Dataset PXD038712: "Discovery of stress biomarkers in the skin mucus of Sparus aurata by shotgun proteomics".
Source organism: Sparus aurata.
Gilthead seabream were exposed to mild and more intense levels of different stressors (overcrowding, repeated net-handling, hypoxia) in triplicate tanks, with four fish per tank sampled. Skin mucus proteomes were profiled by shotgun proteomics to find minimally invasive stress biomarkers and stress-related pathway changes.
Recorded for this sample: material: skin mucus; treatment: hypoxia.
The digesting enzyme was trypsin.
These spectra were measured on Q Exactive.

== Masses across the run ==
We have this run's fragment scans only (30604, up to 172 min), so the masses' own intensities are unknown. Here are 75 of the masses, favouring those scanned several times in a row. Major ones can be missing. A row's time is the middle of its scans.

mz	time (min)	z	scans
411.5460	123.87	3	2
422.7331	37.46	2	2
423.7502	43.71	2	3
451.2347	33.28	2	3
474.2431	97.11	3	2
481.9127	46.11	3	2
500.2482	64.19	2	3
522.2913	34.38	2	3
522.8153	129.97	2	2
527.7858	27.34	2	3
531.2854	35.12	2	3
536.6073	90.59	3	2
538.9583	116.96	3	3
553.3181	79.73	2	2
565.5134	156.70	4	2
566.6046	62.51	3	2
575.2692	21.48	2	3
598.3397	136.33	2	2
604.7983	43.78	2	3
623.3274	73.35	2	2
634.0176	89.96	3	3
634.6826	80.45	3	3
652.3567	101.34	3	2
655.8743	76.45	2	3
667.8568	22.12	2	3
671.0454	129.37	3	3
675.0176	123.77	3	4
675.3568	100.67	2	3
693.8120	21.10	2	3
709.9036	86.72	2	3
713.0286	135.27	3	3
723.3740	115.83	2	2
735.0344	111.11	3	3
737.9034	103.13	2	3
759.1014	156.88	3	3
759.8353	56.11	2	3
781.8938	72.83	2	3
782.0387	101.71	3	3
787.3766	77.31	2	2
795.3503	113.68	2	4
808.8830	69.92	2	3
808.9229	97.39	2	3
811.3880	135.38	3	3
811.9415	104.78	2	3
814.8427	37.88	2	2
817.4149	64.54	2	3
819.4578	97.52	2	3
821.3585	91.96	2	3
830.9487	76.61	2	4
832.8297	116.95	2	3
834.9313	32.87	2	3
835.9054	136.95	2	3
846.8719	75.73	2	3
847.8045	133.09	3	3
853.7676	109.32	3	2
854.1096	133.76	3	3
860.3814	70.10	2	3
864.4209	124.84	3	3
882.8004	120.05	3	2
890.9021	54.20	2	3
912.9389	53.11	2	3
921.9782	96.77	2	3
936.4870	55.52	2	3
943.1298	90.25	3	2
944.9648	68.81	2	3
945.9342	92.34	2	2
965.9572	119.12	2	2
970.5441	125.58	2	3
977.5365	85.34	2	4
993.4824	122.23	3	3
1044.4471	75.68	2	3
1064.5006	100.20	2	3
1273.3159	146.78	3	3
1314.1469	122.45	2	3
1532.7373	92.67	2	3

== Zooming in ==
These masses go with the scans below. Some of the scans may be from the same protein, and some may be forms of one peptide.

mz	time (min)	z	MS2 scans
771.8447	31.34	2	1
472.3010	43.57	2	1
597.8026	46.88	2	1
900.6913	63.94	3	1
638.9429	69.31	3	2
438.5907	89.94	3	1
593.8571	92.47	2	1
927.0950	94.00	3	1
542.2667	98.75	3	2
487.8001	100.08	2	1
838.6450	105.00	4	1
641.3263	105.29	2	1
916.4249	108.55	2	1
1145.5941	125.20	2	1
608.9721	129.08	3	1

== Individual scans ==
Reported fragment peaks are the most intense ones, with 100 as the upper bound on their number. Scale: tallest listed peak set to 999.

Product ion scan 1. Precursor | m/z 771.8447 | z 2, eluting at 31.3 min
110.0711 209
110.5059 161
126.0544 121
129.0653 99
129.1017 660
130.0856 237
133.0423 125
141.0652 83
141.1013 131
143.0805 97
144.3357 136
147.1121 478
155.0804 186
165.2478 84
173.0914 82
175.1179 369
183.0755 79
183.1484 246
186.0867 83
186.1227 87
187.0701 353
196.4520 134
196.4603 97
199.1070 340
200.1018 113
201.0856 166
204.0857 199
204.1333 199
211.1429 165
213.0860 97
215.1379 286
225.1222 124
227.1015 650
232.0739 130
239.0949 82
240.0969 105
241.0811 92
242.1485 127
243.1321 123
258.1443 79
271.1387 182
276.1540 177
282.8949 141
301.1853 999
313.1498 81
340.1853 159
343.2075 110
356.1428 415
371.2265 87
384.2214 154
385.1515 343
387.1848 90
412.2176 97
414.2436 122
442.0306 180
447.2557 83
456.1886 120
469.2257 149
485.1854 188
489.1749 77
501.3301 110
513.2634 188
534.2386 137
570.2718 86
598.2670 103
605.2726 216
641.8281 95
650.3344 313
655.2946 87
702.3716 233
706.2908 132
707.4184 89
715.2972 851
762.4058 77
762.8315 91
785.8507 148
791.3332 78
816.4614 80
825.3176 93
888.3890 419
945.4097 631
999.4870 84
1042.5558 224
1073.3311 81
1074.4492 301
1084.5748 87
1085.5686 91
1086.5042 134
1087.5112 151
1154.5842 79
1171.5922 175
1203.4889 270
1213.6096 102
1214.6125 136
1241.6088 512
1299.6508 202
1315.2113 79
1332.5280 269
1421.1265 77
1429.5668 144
Matched peaks: y1 +K (147.1121), y2 +E (276.1540), y4 +EE (534.2386), y5 +A (605.2726), y7 +GE (791.3332), y8 +P (888.3890), y9 +G (945.4097), y10 +E (1074.4492), y11 +E (1203.4889), y12 +E (1332.5280), y13++ +P (715.2972), b2 +LP (211.1429), b3 +E (340.1853), b4 +E (469.2257), b5 +E (598.2670), b6 +G (655.2946), y1-H2O (129.1017), y1-NH3 (130.0856), y2-H2O (258.1443), y3-H2O (387.1848), y13-H2O++ (706.2908), a2 (183.1484), a5 (570.2718), p-H2O++ (762.8315), internal PEE (356.1428), internal PEEE (485.1854)
Rank 1: LPEEEGPGEAEEEK
Probability: 99%
Lower-ranked matches: none

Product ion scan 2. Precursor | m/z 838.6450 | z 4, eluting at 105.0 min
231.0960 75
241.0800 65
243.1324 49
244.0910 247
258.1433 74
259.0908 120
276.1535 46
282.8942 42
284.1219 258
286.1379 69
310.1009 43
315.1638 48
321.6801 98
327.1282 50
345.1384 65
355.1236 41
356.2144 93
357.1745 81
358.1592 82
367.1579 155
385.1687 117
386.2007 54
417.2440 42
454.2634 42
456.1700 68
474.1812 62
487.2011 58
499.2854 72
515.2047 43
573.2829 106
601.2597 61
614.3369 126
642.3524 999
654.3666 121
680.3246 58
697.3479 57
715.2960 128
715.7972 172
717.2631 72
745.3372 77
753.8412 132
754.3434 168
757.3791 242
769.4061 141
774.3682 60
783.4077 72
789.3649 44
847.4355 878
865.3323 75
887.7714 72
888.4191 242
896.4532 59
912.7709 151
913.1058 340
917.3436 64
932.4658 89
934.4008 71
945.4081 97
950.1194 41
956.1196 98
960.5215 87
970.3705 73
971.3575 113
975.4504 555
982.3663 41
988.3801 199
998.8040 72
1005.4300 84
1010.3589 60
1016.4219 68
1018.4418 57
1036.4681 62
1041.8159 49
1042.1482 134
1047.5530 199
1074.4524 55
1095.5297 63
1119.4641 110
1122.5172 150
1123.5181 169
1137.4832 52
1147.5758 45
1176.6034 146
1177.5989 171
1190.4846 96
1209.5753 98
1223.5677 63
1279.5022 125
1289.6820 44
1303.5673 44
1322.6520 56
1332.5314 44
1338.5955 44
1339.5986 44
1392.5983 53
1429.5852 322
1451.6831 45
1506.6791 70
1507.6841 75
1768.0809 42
Compared with scan 1, the neutral mass is about 1808.88 Da heavier. Recurring here: scan 1's y2, y9, y10, y12 and y13++.
Matched peaks: y2 +EK (276.1535), y9 (945.4081), y10 +E (1074.4524), y12 +EE (1332.5314), y13 +P (1429.5852), y13++ (715.2960), y25+++ (912.7709), y27+++ +EE (998.8040), y28+++ +E (1041.8159), b3 +DLE (358.1592), b4 +E (487.2011), y2-H2O (258.1433), b22-H2O++ (1223.5677), y13++ M+1 (715.7972), y25+++ M+1 (913.1058), y28+++ M+1 (1042.1482)
Rank 1: DLEEEPEDDRGLILGKLPEEEGPGEAEEEK
Probability: 90%
Lower-ranked matches: none
Further peaks fit a co-eluting peptide: DGILC(+57.02)NAC(+57.02)C(+57.02)PGWVR, 2+, precursor 839.37. Ions: b3 (286.1379), y5 (614.3369), y6 (774.3682), y7 (934.4008), y8 (1005.4300), y10 (1279.5022)

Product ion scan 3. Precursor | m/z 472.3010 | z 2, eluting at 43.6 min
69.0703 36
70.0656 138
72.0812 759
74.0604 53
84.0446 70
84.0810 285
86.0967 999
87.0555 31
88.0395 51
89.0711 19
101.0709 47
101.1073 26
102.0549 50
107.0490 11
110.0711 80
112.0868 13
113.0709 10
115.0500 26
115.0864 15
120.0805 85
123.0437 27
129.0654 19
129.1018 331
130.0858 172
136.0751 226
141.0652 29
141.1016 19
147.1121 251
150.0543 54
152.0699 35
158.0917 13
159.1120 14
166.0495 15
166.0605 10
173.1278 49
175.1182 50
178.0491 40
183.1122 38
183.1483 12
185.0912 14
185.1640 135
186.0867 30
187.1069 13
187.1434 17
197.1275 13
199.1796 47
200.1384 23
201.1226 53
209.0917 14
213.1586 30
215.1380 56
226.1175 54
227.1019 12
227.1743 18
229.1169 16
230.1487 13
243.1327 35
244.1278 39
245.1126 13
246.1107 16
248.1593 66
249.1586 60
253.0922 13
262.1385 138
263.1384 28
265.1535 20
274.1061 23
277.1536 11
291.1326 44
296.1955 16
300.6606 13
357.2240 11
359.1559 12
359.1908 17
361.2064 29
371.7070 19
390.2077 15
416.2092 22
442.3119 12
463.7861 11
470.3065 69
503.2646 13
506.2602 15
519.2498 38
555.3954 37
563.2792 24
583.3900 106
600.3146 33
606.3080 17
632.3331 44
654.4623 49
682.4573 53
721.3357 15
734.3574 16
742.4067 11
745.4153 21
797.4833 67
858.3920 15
Matched peaks: y1 +K (147.1121), y2 +D (262.1385), y3 +V (361.2064), b3 +RLS (357.2240), b4 +I (470.3065), b5 +I (583.3900), b6 +V (682.4573), b7 +D (797.4833), y1-H2O (129.1018), y1-NH3 (130.0858), y2-H2O (244.1278), y2-NH3 (245.1126), a4 (442.3119), a5 (555.3954), a6 (654.4623), p-NH3++ (463.7861), internal LS-CO (173.1278), internal LS-H2O (183.1122), internal IV-CO (185.1640), internal II-CO (199.1796), internal LS (201.1226), internal IV (213.1586), internal II (227.1743), immonium V (72.0812), immonium K-NH3 (84.0810), immonium L/I (86.0967), immonium D (88.0395), immonium K (101.1073), immonium R-NH3 (112.0868)
Rank 1: RLSIIVDK
Probability: 99%
Lower-ranked matches: none

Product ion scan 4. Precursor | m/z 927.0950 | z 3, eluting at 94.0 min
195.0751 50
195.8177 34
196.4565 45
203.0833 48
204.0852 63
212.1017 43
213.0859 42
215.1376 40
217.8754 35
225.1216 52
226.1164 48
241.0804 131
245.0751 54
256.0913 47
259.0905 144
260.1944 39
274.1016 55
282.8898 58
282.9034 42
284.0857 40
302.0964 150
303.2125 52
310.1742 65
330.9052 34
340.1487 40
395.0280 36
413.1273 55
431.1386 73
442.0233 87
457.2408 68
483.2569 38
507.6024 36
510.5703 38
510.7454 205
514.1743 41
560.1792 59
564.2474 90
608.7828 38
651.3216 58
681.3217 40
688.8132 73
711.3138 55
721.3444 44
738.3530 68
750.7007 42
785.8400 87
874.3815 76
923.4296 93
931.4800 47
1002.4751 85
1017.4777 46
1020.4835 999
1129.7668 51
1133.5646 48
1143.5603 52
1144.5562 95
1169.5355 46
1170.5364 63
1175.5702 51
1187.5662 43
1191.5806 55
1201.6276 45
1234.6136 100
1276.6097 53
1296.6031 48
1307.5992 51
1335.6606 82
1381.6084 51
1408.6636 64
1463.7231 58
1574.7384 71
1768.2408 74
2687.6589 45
Matched peaks: y2 +YK (310.1742), y3 +F (457.2408), y5 +GH (651.3216), y6 +S (738.3530), y8 +GQ (923.4296), y9 +P (1020.4835), y9++ (510.7454), y10 +I (1133.5646), y11 +T (1234.6136), y12 +T (1335.6606), y13 +Q (1463.7231), b3 +GDE (302.0964), b4 +E (431.1386), b5 +E (560.1792), y9-H2O (1002.4751), y14-NH3 (1574.7384), b3-H2O (284.0857), b4-H2O (413.1273), a3 (274.1016), internal TL (215.1376), internal EE-H2O (241.0804), internal DE (245.0751), internal EE (259.0905), internal PGQSGH (564.2474)
Rank 1: GDEEEDGTLELQQTTIPGQSGHFYK
Probability: 99%
Lower-ranked matches: none

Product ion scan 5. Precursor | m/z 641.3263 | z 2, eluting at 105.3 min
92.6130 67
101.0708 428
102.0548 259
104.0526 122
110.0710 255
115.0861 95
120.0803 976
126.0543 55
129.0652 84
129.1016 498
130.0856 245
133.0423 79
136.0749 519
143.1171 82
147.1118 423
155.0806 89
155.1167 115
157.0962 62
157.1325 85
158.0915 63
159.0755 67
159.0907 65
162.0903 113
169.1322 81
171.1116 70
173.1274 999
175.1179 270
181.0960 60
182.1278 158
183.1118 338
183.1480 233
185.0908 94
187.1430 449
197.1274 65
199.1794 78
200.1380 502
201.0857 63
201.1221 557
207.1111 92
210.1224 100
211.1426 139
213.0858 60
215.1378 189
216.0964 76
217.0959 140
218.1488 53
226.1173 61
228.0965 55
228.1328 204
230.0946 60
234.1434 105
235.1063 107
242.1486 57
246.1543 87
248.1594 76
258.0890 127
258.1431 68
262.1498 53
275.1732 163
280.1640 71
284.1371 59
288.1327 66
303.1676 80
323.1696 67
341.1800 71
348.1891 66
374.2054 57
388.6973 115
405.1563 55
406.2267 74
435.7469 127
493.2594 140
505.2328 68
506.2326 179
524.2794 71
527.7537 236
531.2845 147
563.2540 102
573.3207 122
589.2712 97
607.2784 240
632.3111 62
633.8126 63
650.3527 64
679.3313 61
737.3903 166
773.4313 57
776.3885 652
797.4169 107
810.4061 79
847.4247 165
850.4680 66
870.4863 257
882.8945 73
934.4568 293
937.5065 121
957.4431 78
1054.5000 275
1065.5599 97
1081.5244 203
Matched peaks: y1 +K (147.1118), y2 +A (218.1488), y4 +ST (406.2267), y5 +S (493.2594), y6 +W (679.3313), y7 +P (776.3885), y7++ (388.6973), y8 +A (847.4247), y9 +S (934.4568), y10 +F (1081.5244), b2 +SL (201.1221), b3 +F (348.1891), y1-H2O (129.1016), y1-NH3 (130.0856), y2-H2O (200.1380), b2-H2O (183.1118), a2 (173.1274), immonium F (120.0803), immonium W (159.0907)
Rank 1: SLFSAPWSSTAK
Probability: 99%
Lower-ranked matches: none

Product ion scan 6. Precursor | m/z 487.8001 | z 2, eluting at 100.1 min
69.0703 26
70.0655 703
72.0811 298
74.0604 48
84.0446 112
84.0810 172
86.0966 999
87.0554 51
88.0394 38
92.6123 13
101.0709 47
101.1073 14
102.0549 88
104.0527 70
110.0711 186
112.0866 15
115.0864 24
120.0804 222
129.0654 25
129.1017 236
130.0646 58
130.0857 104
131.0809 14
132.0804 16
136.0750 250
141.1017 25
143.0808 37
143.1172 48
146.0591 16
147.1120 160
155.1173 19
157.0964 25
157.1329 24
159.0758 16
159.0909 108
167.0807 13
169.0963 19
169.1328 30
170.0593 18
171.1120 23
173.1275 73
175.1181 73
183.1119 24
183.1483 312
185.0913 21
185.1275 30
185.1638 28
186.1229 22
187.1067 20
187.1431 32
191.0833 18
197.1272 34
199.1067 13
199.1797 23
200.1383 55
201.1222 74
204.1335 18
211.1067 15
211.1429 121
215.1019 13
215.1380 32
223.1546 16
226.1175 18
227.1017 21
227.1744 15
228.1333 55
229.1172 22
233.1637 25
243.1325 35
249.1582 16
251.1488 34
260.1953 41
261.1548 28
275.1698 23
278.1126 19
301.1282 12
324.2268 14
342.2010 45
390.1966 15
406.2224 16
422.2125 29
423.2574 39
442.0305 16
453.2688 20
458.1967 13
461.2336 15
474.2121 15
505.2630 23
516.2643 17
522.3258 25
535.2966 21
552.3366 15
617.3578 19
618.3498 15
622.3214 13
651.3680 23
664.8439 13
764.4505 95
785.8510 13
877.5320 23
Matched peaks: y1 +K (147.1120), y2 +L (260.1953), y3 +Y (423.2574), y4 +V (522.3258), y5 +E (651.3680), y6 +L (764.4505), y7 +I (877.5320), b2 +PI (211.1429), b3 +L (324.2268), b4 +E (453.2688), b5 +V (552.3366), y1-H2O (129.1017), y1-NH3 (130.0857), a2 (183.1483), internal IL-CO (199.1797), internal EV-CO (201.1222), internal EV-H2O (211.1067), internal LE-CO (215.1380), internal IL (227.1744), internal EV (229.1172), internal LE (243.1325), internal LEV (342.2010), internal LEVY (505.2630), immonium P (70.0655), immonium V (72.0811), immonium E-H2O (84.0446), immonium K-NH3 (84.0810), immonium L/I (86.0966), immonium K (101.1073), immonium E (102.0549), immonium Y (136.0750)
Rank 1: PILEVYLK
Probability: 90%
Lower-ranked matches: ELVPLYLK (5%)
Different peptides fit this precursor.

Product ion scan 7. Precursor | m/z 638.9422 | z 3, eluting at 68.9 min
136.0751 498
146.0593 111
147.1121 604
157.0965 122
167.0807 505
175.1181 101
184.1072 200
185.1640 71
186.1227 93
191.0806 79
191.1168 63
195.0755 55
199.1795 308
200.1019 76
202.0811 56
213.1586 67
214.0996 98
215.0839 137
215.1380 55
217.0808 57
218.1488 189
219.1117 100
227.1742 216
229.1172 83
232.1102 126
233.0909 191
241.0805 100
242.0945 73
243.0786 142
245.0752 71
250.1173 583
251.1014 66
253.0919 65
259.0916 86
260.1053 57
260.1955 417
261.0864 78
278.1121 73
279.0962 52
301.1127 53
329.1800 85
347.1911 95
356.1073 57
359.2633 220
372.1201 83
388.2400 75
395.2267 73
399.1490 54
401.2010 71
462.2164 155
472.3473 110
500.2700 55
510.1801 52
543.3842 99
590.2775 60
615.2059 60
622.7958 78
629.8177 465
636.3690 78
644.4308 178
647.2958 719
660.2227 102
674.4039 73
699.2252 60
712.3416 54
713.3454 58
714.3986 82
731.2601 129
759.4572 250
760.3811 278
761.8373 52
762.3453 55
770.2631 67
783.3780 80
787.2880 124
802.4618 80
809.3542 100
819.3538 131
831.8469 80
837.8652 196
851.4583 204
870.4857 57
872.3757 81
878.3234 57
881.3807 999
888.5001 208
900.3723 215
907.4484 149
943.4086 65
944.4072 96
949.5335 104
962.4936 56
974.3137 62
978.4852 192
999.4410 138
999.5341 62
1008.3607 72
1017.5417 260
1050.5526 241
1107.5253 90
Matched peaks: y1 +K (147.1121), y2 +A (218.1488), y3 +E (347.1911), y4 +D (462.2164), y5 +Q (590.2775), y6 +G (647.2958), y7 +L (760.3811), y8 +F (907.4484), y9 +A (978.4852), y10 +E (1107.5253), y11++ +H (622.7958), y13++ +YD (761.8373), y14++ +D (819.3538), b2 +NY (278.1121), b8 (1008.3607), y3-H2O (329.1800), b2-NH3 (261.0864), a2 (250.1173), internal GQD (301.1127), immonium Y (136.0751), y13++ M+1 (762.3453)
Rank 1: NYDYDHEAFLGQDEAK
Probability: 99%
Lower-ranked matches: none

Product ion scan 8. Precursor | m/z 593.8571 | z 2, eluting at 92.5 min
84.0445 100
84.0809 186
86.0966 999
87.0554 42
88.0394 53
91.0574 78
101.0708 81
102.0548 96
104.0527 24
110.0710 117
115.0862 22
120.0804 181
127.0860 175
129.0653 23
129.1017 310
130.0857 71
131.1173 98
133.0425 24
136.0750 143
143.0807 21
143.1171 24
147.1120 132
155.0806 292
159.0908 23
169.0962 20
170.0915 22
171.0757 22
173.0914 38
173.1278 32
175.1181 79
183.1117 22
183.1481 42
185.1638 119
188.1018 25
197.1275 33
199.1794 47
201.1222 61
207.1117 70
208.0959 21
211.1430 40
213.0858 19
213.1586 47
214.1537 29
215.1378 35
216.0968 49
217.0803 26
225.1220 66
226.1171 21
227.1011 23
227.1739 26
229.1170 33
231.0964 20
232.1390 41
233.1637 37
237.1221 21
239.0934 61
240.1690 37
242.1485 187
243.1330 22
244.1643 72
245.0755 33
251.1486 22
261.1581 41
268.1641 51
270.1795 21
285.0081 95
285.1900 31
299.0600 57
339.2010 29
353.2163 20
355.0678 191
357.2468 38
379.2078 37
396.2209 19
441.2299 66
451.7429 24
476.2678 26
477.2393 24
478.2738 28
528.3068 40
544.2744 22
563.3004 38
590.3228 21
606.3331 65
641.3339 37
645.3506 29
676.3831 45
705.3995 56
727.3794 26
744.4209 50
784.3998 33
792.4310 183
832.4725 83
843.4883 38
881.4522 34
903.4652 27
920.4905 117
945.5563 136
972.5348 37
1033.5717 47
Matched peaks: y1 +K (147.1120), y4 +TVE (476.2678), y5 +S (563.3004), y6 +L (676.3831), y8 +GV (832.4725), y9 +L (945.5563), b2 +IQ (242.1485), y1-H2O (129.1017), y1-NH3 (130.0857), y10-H2O++ (528.3068), b2-NH3 (225.1220), a2 (214.1537), internal LGV (270.1795), immonium E-H2O (84.0445), immonium K-NH3 (84.0809), immonium L/I (86.0966), immonium Q (101.0708), immonium E (102.0548)
Rank 1: IQLGVLSTVEK
Probability: 99%
Lower-ranked matches: none

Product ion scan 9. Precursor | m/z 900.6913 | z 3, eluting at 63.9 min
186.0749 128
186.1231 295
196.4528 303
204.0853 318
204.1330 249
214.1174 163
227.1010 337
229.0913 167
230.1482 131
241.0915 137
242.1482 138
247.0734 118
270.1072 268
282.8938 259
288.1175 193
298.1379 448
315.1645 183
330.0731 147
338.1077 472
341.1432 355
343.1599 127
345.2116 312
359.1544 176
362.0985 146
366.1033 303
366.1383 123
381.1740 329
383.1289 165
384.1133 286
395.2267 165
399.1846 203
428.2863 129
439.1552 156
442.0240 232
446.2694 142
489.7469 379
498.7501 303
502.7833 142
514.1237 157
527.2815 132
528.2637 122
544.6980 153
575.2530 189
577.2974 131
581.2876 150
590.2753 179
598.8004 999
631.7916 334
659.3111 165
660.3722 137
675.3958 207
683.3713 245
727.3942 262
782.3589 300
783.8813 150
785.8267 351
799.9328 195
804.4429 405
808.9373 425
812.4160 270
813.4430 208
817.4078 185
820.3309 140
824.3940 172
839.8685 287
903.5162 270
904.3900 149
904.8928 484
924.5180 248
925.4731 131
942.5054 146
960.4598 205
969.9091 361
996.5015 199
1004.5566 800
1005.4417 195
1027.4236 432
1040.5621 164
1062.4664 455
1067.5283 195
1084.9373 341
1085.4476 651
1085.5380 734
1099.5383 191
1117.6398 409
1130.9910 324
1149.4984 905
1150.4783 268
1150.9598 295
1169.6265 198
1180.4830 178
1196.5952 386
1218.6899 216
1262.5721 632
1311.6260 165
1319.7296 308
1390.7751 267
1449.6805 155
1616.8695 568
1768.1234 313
Matched peaks: y2 +GK (204.1330), y5 +EEQ (590.2753), y7 +DD (820.3309), y9 +GK (1005.4417), y10 +G (1062.4664), y11 +S (1149.4984), y11++ (575.2530), y12 +L (1262.5721), y12++ (631.7916), y15++ +DSV (782.3589), y16++ +D (839.8685), y17++ +E (904.3900), y18++ +M (969.9091), y19++ +D (1027.4236), y20++ +D (1084.9373), b3 +GGN (229.0913), y2-H2O (186.1231), y3-NH3 (315.1645), b5-H2O (383.1289), b5-NH3 (384.1133), internal KDD (359.1544), internal DMD (362.0985), y20++ M+1 (1085.4476)
Rank 1: GGNGDMDDMEDDSVLSGGKDDEEQGK
Probability: 99%
Lower-ranked matches: none

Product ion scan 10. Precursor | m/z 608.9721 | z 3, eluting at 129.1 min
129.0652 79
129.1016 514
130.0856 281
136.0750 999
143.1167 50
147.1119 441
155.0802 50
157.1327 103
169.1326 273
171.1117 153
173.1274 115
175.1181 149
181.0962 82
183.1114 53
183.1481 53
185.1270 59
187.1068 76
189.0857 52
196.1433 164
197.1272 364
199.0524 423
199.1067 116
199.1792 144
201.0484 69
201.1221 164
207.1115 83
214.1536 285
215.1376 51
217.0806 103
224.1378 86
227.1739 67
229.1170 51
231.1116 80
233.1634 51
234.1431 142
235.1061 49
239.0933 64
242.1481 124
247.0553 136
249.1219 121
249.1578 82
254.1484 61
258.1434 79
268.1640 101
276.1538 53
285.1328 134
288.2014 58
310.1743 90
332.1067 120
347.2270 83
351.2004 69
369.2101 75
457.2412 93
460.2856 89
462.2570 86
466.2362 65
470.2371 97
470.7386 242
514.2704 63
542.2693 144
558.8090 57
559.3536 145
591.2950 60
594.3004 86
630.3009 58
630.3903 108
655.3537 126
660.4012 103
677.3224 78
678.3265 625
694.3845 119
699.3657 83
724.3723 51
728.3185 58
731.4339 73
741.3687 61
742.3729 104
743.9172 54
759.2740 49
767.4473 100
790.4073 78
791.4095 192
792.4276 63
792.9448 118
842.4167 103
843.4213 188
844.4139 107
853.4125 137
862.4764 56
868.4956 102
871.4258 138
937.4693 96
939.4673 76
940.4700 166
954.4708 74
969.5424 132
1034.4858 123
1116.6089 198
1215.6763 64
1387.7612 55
Matched peaks: y1 +K (147.1119), y2 +S (234.1431), y3 +L (347.2270), y4 +D (462.2570), y5 +E (591.2950), y6 +S (678.3265), y7 +I (791.4095), y8 +Y (954.4708), b2 +YA (235.1061), b5 +HGL (542.2693), b6 +I (655.3537), b8 +SE (871.4258), b9 +Y (1034.4858), y1-H2O (129.1016), y1-NH3 (130.0856), b7-H2O (724.3723), b8-H2O (853.4125), a2 (207.1115), a5 (514.2704), internal SED (332.1067), immonium Y (136.0750)
Rank 1: YAHGLISEYISEDLSK
Probability: 99%
Lower-ranked matches: none

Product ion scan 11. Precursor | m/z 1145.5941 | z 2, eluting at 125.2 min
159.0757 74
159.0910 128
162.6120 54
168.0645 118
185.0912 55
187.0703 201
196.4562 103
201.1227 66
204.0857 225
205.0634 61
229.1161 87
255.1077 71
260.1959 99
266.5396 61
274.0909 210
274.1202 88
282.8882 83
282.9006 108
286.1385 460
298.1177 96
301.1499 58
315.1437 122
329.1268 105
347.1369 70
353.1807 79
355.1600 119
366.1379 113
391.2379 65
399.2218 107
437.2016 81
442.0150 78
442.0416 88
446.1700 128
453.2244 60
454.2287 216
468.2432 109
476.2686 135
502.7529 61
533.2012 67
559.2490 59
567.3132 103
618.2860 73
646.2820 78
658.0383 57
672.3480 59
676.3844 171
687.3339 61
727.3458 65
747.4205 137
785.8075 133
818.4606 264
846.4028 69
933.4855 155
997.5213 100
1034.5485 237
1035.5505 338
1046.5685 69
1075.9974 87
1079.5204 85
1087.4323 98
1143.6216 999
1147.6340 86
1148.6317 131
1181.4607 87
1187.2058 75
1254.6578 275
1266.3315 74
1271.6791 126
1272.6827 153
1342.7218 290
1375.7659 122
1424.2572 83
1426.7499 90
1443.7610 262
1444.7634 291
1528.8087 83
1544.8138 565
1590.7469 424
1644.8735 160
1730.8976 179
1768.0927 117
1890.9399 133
Matched peaks: none made
Rank 1: not identified

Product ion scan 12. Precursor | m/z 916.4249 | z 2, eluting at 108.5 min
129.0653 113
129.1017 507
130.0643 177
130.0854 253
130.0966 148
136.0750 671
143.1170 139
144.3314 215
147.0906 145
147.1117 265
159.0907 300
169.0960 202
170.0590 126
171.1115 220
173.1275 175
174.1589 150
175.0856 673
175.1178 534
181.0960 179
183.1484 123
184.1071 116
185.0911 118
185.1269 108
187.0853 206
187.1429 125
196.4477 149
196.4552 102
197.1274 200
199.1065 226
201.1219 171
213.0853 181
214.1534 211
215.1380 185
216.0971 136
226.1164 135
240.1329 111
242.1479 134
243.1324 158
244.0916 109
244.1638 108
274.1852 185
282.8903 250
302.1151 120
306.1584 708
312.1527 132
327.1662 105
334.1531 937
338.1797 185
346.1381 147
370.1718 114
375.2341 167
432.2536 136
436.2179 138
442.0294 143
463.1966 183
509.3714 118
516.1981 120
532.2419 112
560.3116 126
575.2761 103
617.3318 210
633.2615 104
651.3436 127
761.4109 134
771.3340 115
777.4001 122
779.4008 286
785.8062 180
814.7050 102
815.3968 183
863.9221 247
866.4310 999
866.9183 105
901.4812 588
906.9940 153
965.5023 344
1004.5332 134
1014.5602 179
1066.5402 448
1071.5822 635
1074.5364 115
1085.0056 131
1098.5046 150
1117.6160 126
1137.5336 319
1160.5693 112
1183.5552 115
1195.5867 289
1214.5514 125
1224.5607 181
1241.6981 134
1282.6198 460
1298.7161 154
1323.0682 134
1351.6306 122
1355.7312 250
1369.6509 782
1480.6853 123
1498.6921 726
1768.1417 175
Matched peaks: y1 +R (175.1178), y2 +V (274.1852), y3 +T (375.2341), y5 +FE (651.3436), y6 +Q (779.4008), y7 +S (866.4310), y8 +V (965.5023), y9 +T (1066.5402), y10 +E (1195.5867), y11 +S (1282.6198), y12 +S (1369.6509), y13 +E (1498.6921), b2 +FW (334.1531), b3 +E (463.1966), y12-H2O (1351.6306), y13-H2O (1480.6853), a2 (306.1584), immonium W (159.0907)
Rank 1: FWESSETVSQFETVR
Probability: 99%
Lower-ranked matches: none

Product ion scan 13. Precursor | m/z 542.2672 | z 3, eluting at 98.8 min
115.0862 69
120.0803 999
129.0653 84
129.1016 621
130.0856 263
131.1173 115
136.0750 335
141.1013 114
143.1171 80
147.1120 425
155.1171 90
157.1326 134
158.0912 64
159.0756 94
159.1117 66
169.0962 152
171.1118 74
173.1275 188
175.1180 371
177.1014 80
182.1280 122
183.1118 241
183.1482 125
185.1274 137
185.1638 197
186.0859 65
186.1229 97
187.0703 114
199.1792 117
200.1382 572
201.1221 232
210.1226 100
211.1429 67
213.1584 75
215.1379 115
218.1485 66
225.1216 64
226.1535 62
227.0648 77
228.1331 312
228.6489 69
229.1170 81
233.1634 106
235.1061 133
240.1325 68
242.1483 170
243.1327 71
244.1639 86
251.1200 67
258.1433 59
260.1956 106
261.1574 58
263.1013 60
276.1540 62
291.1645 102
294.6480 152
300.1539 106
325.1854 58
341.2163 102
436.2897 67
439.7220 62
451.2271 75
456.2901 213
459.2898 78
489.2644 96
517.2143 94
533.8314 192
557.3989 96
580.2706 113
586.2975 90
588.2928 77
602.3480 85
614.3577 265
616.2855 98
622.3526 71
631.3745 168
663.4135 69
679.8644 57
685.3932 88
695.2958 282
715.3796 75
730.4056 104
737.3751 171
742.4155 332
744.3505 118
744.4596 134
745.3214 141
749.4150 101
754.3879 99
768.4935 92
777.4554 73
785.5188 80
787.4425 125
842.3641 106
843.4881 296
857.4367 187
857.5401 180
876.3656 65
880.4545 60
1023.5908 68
Matched peaks: y1 +K (147.1120), y2 +E (276.1540), y4 +NV (489.2644), y5 +L (602.3480), y6 +F (749.4150), y7 +M (880.4545), b4 (517.2143), b5 +V (616.2855), b6 +E (745.3214), b7 +M (876.3656), y1-H2O (129.1016), y1-NH3 (130.0856), y2-H2O (258.1433), a5 (588.2928), immonium F (120.0803)
Rank 1: MDRNVEMFLNVEK
Probability: 99%
Lower-ranked matches: none

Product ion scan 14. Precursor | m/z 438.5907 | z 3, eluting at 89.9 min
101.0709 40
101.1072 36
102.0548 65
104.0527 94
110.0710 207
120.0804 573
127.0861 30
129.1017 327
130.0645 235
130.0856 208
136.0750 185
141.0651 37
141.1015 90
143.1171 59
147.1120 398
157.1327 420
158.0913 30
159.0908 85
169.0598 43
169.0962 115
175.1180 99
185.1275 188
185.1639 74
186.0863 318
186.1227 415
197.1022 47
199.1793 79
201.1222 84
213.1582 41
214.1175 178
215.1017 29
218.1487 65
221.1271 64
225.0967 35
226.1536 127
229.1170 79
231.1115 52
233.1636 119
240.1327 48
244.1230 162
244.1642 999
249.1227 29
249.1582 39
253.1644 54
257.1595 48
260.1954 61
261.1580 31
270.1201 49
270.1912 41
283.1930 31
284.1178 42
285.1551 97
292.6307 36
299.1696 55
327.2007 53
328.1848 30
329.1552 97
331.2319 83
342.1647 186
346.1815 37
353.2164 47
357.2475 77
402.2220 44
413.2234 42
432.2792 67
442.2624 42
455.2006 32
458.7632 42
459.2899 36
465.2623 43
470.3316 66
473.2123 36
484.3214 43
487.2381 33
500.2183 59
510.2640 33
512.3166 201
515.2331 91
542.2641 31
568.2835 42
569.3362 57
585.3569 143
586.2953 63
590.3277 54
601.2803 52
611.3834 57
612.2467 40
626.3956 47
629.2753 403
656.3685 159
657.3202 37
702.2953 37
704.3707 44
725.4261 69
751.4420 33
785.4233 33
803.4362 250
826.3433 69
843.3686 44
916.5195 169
Matched peaks: y1 +K (147.1120), y2 +A (218.1487), y3 +L (331.2319), y4 +T (432.2792), y5 +H (569.3362), y6 +S (656.3685), y7 +F (803.4362), y7++ (402.2220), y8 +L (916.5195), y8++ (458.7632), b2 +LA (185.1275), b3 +N (299.1696), y1-H2O (129.1017), y1-NH3 (130.0856), y2-NH3 (201.1222), y7-H2O (785.4233), a2 (157.1327), internal ANV (285.1551), internal NVL (327.2007), internal FSHT (473.2123), immonium K (101.1072), immonium H (110.0710), immonium F (120.0804)
Rank 1: LANVLFSHTLAK
Probability: 99%
Lower-ranked matches: none
Further peaks fit a co-eluting peptide: GRDWNVDLIPK, 3+, precursor 438.24. Ions: y2 (244.1642), b3 (329.1552), y3 (357.2475), y4 (470.3316), b4 (515.2331), y5 (585.3569), b5 (629.2753), b7 (843.3686)

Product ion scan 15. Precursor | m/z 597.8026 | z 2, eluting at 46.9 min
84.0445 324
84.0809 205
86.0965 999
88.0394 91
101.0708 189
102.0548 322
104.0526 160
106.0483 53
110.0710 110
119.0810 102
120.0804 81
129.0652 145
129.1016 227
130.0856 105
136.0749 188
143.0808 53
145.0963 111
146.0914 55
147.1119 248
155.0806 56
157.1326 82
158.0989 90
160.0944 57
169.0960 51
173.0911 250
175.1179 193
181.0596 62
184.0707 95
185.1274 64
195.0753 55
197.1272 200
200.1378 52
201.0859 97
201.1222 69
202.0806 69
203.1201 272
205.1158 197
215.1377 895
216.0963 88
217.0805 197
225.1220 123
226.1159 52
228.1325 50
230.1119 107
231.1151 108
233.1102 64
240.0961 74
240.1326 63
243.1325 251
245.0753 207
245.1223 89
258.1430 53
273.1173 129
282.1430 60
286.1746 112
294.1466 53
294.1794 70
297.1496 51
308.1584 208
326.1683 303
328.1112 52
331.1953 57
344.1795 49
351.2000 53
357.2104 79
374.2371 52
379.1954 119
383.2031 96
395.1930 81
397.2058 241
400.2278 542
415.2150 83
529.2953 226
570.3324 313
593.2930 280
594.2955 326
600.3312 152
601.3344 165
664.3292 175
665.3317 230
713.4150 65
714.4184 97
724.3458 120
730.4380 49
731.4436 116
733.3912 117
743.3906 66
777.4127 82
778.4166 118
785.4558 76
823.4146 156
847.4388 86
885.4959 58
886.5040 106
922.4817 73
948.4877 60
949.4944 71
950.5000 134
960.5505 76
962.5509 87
Matched peaks: y1 +K (147.1119), y2 +F (294.1794), y6 (724.3458), y7 +V (823.4146), y8 +V (922.4817), b3 +GSG (202.0806), b4 +A (273.1173), y1-H2O (129.1016), y1-NH3 (130.0856), b3-H2O (184.0707), a4 (245.1223), immonium E-H2O (84.0445), immonium K-NH3 (84.0809), immonium E (102.0548), immonium F (120.0804)
Rank 1: GSGAVVAETEFK
Probability: 90%
Lower-ranked matches: none
Further peaks fit a co-eluting peptide: EITALAPTTM(+15.99)K, 2+, precursor 596.32. Ions: b2 (243.1325), y2 (294.1466), b3 (344.1795), y3 (395.1930), b4 (415.2150), y5 (593.2930), y6 (664.3292), y7 (777.4127), y9 (949.4944)

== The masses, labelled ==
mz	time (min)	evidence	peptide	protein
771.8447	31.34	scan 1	LPEEEGPGEAEEEK	DENND4C
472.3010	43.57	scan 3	RLSIIVDK	CALU
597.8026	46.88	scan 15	GSGAVVAETEFK	ccdc50a
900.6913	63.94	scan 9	GGNGDMDDMEDDSVLSGGKDDEEQGK	smarcc1a
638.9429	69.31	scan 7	NYDYDHEAFLGQDEAK	CALU
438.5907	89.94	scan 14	LANVLFSHTLAK	rdh12l
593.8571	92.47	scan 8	IQLGVLSTVEK	DENND4C
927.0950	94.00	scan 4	GDEEEDGTLELQQTTIPGQSGHFYK	RPN1
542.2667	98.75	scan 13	MDRNVEMFLNVEK	smarcc1a
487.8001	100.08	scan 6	PILEVYLK	-
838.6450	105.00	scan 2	DLEEEPEDDRGLILGKLPEEEGPGEAEEEK	DENND4C
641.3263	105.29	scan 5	SLFSAPWSSTAK	rdh12l
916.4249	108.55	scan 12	FWESSETVSQFETVR	smarcc1a
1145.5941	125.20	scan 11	unassigned	-
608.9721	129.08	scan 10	YAHGLISEYISEDLSK	RNASEH2B

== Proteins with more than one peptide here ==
- Scans 1, 2 and 8: 3 peptides of DENN domain containing 4C (DENND4C, A0A671YX40). These scans cover residues 287-297 and 1143-1172 of its 1925 residues.
- Scans 3 and 7: 2 peptides of Calumenin a (CALU, A0A671UDV4). These scans cover residues 44-59 and 72-79 of its 315 residues.
- Scans 5 and 14: 2 peptides of Retinol dehydrogenase 12, like (rdh12l, A0A671WKX3). These scans cover residues 6-17 and 185-196 of its 297 residues.
- Scans 9, 12 and 13: 3 peptides of SWI/SNF related, matrix associated, actin dependent regulator of chromatin subfamily c member 2 (smarcc1a, A0A671UVZ3). These scans cover residues 39-53, 142-154 and 398-423 of its 1138 residues.